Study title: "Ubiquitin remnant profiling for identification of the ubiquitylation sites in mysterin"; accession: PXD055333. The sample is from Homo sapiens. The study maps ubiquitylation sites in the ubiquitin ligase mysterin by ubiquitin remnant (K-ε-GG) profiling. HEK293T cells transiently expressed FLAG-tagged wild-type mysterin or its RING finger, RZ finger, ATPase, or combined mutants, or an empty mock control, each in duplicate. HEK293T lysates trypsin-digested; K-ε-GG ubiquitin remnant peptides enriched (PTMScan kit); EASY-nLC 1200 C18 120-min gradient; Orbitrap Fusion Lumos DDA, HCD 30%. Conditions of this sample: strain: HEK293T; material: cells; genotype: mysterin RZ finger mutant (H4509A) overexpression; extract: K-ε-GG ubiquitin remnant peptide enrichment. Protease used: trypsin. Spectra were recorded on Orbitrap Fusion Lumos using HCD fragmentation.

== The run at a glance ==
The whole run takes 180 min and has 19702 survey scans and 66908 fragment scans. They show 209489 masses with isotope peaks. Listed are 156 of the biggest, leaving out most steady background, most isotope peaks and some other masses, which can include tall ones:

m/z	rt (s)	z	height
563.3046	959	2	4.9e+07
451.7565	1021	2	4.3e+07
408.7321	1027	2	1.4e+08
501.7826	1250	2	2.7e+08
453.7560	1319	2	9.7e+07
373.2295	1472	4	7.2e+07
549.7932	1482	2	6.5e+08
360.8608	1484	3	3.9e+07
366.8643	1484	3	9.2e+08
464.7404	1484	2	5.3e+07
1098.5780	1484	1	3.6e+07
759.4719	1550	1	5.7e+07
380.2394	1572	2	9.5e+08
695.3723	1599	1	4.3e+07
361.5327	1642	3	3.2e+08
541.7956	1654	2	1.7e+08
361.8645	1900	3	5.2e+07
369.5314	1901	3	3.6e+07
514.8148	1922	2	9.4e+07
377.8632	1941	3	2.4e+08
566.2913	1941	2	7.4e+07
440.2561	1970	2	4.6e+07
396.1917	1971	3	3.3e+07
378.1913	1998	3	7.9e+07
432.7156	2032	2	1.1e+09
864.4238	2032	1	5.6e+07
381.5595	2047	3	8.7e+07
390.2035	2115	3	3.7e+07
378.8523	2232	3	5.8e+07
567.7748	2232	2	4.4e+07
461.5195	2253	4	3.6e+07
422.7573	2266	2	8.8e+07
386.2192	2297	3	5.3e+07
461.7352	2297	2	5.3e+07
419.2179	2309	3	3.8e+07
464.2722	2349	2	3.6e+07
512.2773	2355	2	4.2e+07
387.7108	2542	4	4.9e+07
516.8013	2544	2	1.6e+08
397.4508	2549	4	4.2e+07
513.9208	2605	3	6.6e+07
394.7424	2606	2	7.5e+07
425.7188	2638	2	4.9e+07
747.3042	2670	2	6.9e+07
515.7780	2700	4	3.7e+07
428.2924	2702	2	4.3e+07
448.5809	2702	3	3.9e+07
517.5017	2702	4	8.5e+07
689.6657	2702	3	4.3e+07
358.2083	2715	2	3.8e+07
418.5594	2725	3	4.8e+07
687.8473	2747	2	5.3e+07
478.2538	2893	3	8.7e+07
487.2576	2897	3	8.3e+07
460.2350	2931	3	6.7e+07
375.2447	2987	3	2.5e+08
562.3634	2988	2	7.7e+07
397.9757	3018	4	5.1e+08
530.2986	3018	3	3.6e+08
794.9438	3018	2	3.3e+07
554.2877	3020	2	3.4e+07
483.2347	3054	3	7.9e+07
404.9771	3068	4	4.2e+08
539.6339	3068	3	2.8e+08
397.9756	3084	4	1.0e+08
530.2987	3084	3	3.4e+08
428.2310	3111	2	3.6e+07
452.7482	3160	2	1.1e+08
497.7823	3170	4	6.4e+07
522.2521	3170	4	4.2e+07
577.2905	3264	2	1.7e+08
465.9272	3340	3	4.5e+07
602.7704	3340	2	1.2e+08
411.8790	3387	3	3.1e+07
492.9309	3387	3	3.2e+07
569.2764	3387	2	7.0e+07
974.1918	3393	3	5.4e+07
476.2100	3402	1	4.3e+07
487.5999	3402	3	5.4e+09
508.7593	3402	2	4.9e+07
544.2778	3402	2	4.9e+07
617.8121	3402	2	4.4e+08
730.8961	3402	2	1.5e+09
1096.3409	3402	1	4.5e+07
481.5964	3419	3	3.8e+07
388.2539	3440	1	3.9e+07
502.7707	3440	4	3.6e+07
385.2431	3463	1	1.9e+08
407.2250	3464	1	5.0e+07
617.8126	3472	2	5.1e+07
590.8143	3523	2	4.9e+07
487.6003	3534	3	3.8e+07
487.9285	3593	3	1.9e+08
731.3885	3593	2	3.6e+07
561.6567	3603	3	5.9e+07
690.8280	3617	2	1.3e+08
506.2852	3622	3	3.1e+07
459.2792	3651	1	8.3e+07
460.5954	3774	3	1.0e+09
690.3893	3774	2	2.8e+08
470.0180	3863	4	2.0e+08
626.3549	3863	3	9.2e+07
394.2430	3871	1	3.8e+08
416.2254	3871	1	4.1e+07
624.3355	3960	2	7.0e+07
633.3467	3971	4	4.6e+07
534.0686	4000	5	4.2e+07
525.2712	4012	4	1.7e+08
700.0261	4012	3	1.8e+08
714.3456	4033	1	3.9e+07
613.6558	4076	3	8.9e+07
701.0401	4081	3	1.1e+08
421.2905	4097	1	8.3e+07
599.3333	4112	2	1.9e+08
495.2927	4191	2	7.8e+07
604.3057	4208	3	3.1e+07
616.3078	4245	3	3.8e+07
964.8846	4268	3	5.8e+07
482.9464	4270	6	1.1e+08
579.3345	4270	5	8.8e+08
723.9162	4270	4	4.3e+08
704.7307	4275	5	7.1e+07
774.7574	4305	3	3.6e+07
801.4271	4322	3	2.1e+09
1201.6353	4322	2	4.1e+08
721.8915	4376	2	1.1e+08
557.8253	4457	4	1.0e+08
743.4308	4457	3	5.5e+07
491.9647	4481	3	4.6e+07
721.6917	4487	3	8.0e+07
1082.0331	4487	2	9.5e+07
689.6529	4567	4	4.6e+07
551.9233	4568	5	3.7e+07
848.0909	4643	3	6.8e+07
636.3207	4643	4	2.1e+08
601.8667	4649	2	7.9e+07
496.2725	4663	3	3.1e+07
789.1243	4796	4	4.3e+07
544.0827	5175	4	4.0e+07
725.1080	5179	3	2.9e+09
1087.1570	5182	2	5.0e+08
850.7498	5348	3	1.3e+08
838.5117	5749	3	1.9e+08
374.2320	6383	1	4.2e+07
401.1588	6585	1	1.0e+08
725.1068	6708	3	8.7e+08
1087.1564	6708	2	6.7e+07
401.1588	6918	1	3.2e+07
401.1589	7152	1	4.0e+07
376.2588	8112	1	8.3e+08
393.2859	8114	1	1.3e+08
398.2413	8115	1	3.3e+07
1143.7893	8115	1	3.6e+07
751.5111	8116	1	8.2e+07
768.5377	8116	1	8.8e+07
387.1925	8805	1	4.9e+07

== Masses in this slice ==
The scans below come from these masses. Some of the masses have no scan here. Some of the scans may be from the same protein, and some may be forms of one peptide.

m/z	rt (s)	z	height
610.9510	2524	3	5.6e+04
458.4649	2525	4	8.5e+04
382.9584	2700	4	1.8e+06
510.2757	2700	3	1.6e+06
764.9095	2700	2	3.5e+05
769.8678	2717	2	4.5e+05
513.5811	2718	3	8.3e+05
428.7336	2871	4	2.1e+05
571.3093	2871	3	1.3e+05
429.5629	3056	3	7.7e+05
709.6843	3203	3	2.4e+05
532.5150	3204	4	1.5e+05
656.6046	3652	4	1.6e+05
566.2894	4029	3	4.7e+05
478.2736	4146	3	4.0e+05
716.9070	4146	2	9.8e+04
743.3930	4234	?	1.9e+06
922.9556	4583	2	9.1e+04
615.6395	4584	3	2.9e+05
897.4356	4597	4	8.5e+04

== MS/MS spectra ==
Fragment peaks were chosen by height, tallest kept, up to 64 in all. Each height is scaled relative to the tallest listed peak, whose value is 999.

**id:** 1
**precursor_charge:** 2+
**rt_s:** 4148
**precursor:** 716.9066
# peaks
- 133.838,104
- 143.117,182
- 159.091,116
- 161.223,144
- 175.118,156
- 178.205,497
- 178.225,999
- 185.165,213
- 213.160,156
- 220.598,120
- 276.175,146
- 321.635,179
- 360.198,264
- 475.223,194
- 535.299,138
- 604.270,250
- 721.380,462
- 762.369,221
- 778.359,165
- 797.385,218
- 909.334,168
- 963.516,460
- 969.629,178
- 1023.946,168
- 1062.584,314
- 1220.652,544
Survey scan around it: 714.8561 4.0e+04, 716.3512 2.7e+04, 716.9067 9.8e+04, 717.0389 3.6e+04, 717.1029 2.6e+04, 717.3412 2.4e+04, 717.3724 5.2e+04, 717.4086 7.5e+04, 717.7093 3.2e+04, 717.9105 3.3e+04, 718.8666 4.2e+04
First choice: VLGTVK(+114.04)WFNVR
ID confidence: confident, 99%
Fragment annotation: y1 +R = 175.118, y4 +FNV = 535.299, y5 +W = 721.380, y6 +K(+114.04) = 963.516, y7 +V = 1062.584, y9 +GT = 1220.652, b2 +VL = 213.160, a2 = 185.165, W immonium = 159.091

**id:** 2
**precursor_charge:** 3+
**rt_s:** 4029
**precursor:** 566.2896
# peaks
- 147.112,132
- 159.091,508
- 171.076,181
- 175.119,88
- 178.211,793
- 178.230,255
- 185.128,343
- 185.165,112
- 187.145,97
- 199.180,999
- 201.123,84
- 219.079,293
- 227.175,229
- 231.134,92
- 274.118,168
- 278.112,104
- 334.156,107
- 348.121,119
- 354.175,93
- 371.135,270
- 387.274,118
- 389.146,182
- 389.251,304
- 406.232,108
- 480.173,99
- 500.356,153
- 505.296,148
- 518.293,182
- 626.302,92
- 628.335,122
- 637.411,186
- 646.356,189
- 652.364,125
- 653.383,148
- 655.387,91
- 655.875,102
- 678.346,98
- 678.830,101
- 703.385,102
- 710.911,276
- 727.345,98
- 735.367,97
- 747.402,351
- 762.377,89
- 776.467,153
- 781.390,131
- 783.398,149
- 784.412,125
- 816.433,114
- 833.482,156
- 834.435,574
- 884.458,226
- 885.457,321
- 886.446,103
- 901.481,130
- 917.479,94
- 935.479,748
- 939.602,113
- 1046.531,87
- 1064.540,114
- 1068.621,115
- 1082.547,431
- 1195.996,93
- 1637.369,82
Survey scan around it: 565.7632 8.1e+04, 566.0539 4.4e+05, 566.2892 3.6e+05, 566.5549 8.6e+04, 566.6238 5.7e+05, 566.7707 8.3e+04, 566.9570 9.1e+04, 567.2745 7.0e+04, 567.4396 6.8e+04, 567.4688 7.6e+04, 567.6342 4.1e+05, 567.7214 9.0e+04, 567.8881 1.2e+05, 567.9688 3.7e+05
First choice: LLDSWFTSTQEK(+114.04)K
ID confidence: confident, 98%
Fragment annotation: y1 +K = 147.112, y2 +K(+114.04) = 389.251, y3 +E = 518.293, y4 +Q = 646.356, y5 +T = 747.402, y6 +S = 834.435, y7 +T = 935.479, y8 +F = 1082.547, y10++ +SW = 678.346, b2 +LL = 227.175, b6 = 762.377, y4-H2O = 628.335, y6-H2O = 816.433, y7-H2O = 917.479, y8-H2O = 1064.540, y9-NH3++ = 626.302, y11-NH3++ = 727.345, y12-H2O++ = 783.398, a2 = 199.180, SW internal = 274.118, WF internal = 334.156, DSW-H2O internal = 371.135, DSW internal = 389.146, W immonium = 159.091

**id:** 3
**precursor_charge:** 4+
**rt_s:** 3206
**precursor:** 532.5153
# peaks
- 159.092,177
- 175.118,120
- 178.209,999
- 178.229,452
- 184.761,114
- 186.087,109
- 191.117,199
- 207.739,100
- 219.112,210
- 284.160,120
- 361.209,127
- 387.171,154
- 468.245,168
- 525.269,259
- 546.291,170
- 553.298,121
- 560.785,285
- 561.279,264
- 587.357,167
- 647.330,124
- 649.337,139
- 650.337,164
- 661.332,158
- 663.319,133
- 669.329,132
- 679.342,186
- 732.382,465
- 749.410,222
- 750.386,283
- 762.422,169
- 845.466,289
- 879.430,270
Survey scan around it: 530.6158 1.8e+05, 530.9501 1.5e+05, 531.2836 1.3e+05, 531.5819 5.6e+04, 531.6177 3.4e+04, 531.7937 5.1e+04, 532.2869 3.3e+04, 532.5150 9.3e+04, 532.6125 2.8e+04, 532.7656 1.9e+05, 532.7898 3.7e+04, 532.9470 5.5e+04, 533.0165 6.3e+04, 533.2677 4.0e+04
First choice: GK(+114.04)AHAAVWNAQEAQADFAK
ID confidence: probable, 90%
Fragment annotation: y6 = 679.342, y7 +A = 750.386, y8 +E = 879.430, b6 = 650.337, b7 +V = 749.410, b8++ +W = 468.245, b9++ +N = 525.269, b10++ +A = 560.785, y6-H2O = 661.332, b5-H2O = 561.279, b7-NH3 = 732.382, NA internal = 186.087, FA-CO internal = 191.117, FA internal = 219.112, W immonium = 159.092

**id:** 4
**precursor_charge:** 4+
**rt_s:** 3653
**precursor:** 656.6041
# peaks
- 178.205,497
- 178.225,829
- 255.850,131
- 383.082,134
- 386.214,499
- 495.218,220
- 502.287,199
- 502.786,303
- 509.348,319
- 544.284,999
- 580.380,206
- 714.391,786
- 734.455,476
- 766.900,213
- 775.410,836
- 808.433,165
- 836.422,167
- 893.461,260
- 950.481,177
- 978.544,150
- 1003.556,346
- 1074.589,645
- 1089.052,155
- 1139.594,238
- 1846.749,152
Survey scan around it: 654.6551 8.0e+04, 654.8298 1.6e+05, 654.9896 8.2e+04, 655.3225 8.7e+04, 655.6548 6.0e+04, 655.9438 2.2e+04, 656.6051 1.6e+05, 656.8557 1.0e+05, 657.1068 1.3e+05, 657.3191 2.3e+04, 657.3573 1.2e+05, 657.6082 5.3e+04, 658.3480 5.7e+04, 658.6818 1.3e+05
First choice: KGPLIAPGPDGAPAK(+114.04)GDGPVGLGTPGGR
ID confidence: probable, 90%
Fragment annotation: y4 = 386.214, y6 +GT = 544.284, y8 +GL = 714.391, y13 = 1139.594, y16++ +PAK(+114.04) = 775.410, b5 = 509.348, b6 +A = 580.380, b8 +PG = 734.455, b11 +PDG = 1003.556, b11++ = 502.287, b12 +A = 1074.589, y16-NH3++ = 766.900, PGPDGA internal = 495.218

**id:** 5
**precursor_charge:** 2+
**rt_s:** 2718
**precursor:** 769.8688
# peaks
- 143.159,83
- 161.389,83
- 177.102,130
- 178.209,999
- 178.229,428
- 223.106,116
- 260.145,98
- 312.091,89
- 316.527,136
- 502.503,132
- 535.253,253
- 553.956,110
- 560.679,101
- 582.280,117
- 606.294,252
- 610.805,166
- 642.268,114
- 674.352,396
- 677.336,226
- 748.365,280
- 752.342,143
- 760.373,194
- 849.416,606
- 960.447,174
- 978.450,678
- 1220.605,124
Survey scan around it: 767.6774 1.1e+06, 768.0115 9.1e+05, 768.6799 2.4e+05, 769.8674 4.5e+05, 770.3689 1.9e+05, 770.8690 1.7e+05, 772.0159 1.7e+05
First choice: GFNK(+114.04)ETAAAC(+57.02)VEK
ID confidence: confident, 99%
Fragment annotation: y4 = 535.253, y5 +A = 606.294, y6 +A = 677.336, y7 +A = 748.365, y8 +T = 849.416, y9 +E = 978.450, y10 +K(+114.04) = 1220.605, y10++ = 610.805, y9-H2O = 960.447, a2 = 177.102

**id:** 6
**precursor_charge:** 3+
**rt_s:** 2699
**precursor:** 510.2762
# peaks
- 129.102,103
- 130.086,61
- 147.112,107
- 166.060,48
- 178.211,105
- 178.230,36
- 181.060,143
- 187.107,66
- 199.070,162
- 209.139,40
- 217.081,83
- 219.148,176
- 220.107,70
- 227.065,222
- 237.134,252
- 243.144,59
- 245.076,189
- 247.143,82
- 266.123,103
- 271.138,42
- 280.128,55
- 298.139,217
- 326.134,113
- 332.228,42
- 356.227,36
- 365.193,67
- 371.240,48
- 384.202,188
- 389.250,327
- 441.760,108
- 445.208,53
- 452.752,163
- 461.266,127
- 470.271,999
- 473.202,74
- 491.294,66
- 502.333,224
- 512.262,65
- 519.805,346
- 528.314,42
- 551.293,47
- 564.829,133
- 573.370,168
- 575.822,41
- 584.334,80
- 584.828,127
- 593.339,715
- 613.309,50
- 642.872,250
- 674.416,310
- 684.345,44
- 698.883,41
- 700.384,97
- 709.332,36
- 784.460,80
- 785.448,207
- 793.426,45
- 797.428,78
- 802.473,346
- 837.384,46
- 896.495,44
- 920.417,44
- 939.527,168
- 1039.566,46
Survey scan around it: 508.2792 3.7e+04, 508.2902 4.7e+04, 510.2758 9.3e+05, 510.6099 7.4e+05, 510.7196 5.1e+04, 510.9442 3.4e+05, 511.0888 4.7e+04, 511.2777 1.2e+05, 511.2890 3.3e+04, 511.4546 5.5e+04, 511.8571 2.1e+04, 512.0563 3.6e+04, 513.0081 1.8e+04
First choice: EDVFVHQTAIK(+114.04)K
ID confidence: confident, 98%
Fragment annotation: y1 +K = 147.112, y2 +K(+114.04) = 389.250, y3 +I = 502.333, y4 +A = 573.370, y5 +T = 674.416, y6 +Q = 802.473, y7 +H = 939.527, y7++ = 470.271, y8++ +V = 519.805, y9++ +F = 593.339, y10++ +V = 642.872, y11++ +D = 700.384, b2 +ED = 245.076, y1-H2O = 129.102, y1-NH3 = 130.086, y2-H2O = 371.240, y6-H2O = 784.460, y6-NH3 = 785.448, y7-H2O++ = 461.266, y9-H2O++ = 584.334, y9-NH3++ = 584.828, b2-H2O = 227.065, b3-H2O = 326.134, b4-H2O = 473.202, b6-H2O = 709.332, b7-H2O = 837.384, a2 = 217.081, VH-CO internal = 209.139, VF-CO internal = 219.148, VH internal = 237.134, VF internal = 247.143, HQ internal = 266.123, IK(+114.04) internal = 356.227, VHQ internal = 365.193, FVH internal = 384.202, FVHQ internal = 512.262, TAIK(+114.04) internal = 528.314

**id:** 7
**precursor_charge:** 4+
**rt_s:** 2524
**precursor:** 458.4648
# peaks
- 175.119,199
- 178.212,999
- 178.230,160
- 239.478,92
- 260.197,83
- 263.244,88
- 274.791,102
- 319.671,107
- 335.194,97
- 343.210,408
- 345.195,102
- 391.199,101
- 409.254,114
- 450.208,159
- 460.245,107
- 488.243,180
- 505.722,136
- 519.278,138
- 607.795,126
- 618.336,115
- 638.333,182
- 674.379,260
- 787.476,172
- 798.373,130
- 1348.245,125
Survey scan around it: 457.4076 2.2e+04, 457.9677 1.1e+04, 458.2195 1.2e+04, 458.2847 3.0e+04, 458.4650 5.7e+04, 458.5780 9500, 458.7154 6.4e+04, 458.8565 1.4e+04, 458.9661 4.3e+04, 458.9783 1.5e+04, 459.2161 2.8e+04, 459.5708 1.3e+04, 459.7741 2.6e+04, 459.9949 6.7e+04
First choice: KFDPMGQQTC(+57.02)SAHPAR
ID confidence: probable, 90%
Fragment annotation: y1 +R = 175.119, y3 +PA = 343.210, y6 +SAH = 638.333, y6++ = 319.671, y7 +C(+57.02) = 798.373, y8++ +T = 450.208, b3 +KFD = 391.199, b4 +P = 488.243, y9-NH3++ = 505.722

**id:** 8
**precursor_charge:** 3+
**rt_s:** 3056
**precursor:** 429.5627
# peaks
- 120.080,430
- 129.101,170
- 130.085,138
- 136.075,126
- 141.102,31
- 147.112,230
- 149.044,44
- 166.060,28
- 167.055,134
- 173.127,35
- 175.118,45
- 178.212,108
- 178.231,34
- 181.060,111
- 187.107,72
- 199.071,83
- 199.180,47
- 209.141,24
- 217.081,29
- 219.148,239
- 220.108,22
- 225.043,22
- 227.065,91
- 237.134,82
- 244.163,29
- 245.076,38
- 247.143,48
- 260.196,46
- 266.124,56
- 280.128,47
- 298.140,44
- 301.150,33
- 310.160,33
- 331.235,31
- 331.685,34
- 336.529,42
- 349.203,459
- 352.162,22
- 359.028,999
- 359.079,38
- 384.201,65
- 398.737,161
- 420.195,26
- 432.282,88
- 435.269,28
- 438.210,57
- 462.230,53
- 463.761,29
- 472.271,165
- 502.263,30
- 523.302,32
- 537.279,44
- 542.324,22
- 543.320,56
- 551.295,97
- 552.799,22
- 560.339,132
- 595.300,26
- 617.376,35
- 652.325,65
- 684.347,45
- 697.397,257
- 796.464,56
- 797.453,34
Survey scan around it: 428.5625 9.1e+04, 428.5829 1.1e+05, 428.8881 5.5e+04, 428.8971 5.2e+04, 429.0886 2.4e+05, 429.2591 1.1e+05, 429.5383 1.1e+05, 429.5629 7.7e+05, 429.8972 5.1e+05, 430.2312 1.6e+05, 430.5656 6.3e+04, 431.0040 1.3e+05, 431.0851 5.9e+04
Against scan 6, this peptide measures about 242.14 Da lighter. The peaks in common include that scan's b2 and y1. Shifted by that mass: scan 6's y3 to 260.196 (y2 here), y4 to 331.235 (y3 here), y5 to 432.282 (y4 here), y6 to 560.339 (y5 here), y7 to 697.397 (y6 here).
First choice: EDVFVHQTAIK
ID confidence: confident, 99%
Fragment annotation: y1 +K = 147.112, y2 +I = 260.196, y3 +A = 331.235, y4 +T = 432.282, y5 +Q = 560.339, y6 +H = 697.397, y6++ = 349.203, y7 +V = 796.464, y7++ = 398.737, y8++ +F = 472.271, b2 +ED = 245.076, y1-H2O = 129.101, y1-NH3 = 130.085, y5-H2O = 542.324, y8-NH3++ = 463.761, b2-H2O = 227.065, a2 = 217.081, VH-CO internal = 209.141, VF-CO internal = 219.148, VH internal = 237.134, VF internal = 247.143, HQ internal = 266.124, QTA internal = 301.150, FVH internal = 384.201, HQTA internal = 438.210, F immonium = 120.080

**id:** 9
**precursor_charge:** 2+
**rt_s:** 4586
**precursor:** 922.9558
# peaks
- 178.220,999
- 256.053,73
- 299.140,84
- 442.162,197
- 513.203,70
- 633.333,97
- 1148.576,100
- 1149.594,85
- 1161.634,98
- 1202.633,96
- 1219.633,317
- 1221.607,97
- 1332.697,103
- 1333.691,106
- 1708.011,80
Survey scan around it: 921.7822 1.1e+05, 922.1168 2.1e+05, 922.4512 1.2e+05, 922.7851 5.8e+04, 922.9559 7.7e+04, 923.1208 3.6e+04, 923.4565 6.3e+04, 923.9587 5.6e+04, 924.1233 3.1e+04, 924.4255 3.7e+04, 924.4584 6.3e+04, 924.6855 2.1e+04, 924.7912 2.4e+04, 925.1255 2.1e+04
First choice: YYDAIAC(+57.02)LK(+114.04)NLQMK
ID confidence: probable, 90%
Fragment annotation: y5 = 633.333, y8 +C(+57.02)LK(+114.04) = 1148.576, y9 +A = 1219.633, y10 +I = 1332.697, b3 +YYD = 442.162, b4 +A = 513.203, a2 = 299.140, y10 M+1 = 1333.691

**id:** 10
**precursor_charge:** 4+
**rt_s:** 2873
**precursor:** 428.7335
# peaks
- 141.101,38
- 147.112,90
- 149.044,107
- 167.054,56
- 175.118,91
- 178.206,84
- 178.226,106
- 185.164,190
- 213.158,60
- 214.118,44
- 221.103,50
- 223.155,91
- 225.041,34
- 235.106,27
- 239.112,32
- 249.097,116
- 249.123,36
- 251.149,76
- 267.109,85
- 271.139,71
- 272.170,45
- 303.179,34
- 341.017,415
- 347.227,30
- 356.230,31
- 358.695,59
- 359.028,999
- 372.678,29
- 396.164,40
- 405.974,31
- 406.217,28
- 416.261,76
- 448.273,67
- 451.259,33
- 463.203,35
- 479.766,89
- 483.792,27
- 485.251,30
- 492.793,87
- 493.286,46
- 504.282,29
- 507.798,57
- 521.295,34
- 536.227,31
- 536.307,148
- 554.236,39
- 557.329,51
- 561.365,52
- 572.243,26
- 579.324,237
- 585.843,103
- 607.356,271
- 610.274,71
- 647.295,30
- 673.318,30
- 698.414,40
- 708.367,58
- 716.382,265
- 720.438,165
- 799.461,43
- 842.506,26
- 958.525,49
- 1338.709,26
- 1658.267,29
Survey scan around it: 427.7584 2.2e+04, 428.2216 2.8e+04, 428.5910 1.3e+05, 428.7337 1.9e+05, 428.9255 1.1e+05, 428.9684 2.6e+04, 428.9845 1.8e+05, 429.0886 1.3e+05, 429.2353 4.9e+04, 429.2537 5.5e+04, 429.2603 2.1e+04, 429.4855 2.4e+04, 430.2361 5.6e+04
First choice: EHFGTVK(+114.04)THLTSLK
ID confidence: probable, 90%
Fragment annotation: y1 +K = 147.112, y3 +SL = 347.227, y4 +T = 448.273, y6 +HL = 698.414, y7 +T = 799.461, b2 +EH = 267.109, b5 +FGT = 572.243, b2-H2O = 249.097, b3-H2O = 396.164, b5-H2O = 554.236, a2 = 239.112

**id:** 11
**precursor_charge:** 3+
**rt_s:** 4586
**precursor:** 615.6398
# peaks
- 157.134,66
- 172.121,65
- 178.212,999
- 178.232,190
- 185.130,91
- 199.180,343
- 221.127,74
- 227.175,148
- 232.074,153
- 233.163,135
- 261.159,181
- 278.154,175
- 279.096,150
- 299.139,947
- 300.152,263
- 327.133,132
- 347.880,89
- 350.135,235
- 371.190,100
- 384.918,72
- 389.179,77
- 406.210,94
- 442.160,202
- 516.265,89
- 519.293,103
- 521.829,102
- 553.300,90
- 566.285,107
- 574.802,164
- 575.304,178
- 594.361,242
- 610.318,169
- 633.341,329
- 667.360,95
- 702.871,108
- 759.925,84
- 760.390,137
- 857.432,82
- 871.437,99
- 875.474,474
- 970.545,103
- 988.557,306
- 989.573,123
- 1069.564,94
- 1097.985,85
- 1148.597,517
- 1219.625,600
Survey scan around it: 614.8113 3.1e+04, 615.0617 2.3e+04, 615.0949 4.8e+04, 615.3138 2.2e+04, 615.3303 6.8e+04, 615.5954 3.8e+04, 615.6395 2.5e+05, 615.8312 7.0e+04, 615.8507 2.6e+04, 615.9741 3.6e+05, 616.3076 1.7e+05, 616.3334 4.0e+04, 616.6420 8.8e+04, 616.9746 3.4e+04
Same neutral mass as scan 9, at another charge and at about the same time. Recurring here: scan 9's b3, y5, y8 and y9.
First choice: YYDAIAC(+57.02)LK(+114.04)NLQMK
ID confidence: confident, 99%
Fragment annotation: y2 +MK = 278.154, y3 +Q = 406.210, y4 +L = 519.293, y5 +N = 633.341, y6 +K(+114.04) = 875.474, y7 +L = 988.557, y8 +C(+57.02) = 1148.597, y8++ = 574.802, y9 +A = 1219.625, y9++ = 610.318, b2 +YY = 327.133, b3 +D = 442.160, y3-NH3 = 389.179, y8-NH3++ = 566.285, a2 = 299.139, AI-CO internal = 157.134, AI internal = 185.130, AC(+57.02) internal = 232.074, YD internal = 279.096, YDA internal = 350.135, DAIA internal = 371.190, y8++ M+1 = 575.304

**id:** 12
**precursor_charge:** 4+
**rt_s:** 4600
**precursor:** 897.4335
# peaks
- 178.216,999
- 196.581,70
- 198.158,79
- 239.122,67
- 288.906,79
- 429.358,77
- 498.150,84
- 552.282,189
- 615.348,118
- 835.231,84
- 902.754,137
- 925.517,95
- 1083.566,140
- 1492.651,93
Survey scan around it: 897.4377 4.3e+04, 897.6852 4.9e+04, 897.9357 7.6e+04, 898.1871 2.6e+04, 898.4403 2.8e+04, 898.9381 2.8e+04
First choice: SVGDGETVEFDVVEGEK(+114.04)GAEAANVTGPGGVPVQGSK
ID confidence: possible, 60%
Fragment annotation: y6 = 615.348, y10 = 925.517, y12 +TG = 1083.566

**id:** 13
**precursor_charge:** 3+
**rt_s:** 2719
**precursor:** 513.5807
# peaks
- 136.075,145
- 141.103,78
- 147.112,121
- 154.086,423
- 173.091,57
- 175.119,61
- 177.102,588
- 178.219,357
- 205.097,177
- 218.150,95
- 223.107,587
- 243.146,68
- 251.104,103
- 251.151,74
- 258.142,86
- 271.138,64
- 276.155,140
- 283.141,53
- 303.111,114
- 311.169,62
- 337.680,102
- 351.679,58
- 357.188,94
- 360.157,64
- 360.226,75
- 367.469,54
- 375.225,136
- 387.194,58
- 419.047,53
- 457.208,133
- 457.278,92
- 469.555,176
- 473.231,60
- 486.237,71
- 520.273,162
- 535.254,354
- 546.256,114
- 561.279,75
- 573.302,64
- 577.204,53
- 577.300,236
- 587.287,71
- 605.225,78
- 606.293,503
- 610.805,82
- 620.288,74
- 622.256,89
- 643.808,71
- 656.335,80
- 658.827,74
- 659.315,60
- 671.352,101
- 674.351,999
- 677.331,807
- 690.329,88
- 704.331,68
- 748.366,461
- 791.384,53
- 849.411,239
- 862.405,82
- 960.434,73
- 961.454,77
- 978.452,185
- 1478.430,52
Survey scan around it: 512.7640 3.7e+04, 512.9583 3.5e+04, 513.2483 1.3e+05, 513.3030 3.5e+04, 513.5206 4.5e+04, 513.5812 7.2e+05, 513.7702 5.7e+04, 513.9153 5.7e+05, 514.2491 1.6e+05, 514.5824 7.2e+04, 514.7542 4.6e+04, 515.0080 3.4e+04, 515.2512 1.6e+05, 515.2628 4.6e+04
Same neutral mass as scan 5, at another charge and at about the same time. Recurring here: scan 5's y4, y5, y6, y7, y8, y9 and y10++.
First choice: GFNK(+114.04)ETAAAC(+57.02)VEK
ID confidence: confident, 99%
Fragment annotation: y1 +K = 147.112, y2 +E = 276.155, y3 +V = 375.225, y4 +C(+57.02) = 535.254, y5 +A = 606.293, y6 +A = 677.331, y7 +A = 748.366, y8 +T = 849.411, y9 +E = 978.452, y10++ +K(+114.04) = 610.805, b2 +GF = 205.097, b4 +NK(+114.04) = 561.279, b5 +E = 690.329, b7 +TA = 862.405, y2-H2O = 258.142, y6-H2O = 659.315, y9-H2O = 960.434, y11-H2O++ = 658.827, a2 = 177.102, TA internal = 173.091, AAC(+57.02) internal = 303.111, NK(+114.04) internal = 357.188

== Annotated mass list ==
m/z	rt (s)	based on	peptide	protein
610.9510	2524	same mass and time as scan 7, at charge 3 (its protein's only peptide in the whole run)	KFDPMGQQTC(+57.02)SAHPAR	NOP10 (rests on one peptide)
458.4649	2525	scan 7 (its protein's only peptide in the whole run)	KFDPMGQQTC(+57.02)SAHPAR	NOP10 (rests on one peptide)
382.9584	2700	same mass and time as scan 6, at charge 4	EDVFVHQTAIK(+114.04)K	YBX1 (or a close relative)
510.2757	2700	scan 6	EDVFVHQTAIK(+114.04)K	YBX1 (or a close relative)
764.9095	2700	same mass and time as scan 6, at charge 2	EDVFVHQTAIK(+114.04)K	YBX1 (or a close relative)
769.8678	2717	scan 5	GFNK(+114.04)ETAAAC(+57.02)VEK	TSN
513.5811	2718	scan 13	GFNK(+114.04)ETAAAC(+57.02)VEK	TSN
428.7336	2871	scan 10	EHFGTVK(+114.04)THLTSLK	TSN
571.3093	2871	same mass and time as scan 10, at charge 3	EHFGTVK(+114.04)THLTSLK	TSN
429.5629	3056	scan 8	EDVFVHQTAIK	YBX1 (or a close relative)
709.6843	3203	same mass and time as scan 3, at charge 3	GK(+114.04)AHAAVWNAQEAQADFAK	AIP
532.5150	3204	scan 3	GK(+114.04)AHAAVWNAQEAQADFAK	AIP
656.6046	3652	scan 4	KGPLIAPGPDGAPAK(+114.04)GDGPVGLGTPGGR	SLC6A8
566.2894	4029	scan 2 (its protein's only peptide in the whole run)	LLDSWFTSTQEK(+114.04)K	JAGN1 (rests on one peptide)
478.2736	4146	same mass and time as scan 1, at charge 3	VLGTVK(+114.04)WFNVR	YBX1 (or a close relative)
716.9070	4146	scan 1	VLGTVK(+114.04)WFNVR	YBX1 (or a close relative)
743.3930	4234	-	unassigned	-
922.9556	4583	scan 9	YYDAIAC(+57.02)LK(+114.04)NLQMK	AIP
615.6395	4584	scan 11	YYDAIAC(+57.02)LK(+114.04)NLQMK	AIP
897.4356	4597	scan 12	SVGDGETVEFDVVEGEK(+114.04)GAEAANVTGPGGVPVQGSK (uncertain)	YBX1, if the peptide is right

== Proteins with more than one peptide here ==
- Scans 1, 6 and 8: 3 peptides of Y-box-binding protein 1 (YBX1, P67809). These scans cover residues 59-69 and 82-93 of its 324 residues. Each could also come from a close relative. Scan 12 may belong here too.
- Scans 3, 9 and 11: 2 peptides of AH receptor-interacting protein (AIP, O00170). These scans cover residues 202-215 and 272-290 of its 330 residues.
- Scans 5, 10 and 13: 2 peptides of Translin (TSN, Q15631). These scans cover residues 63-76 and 216-228 of its 228 residues.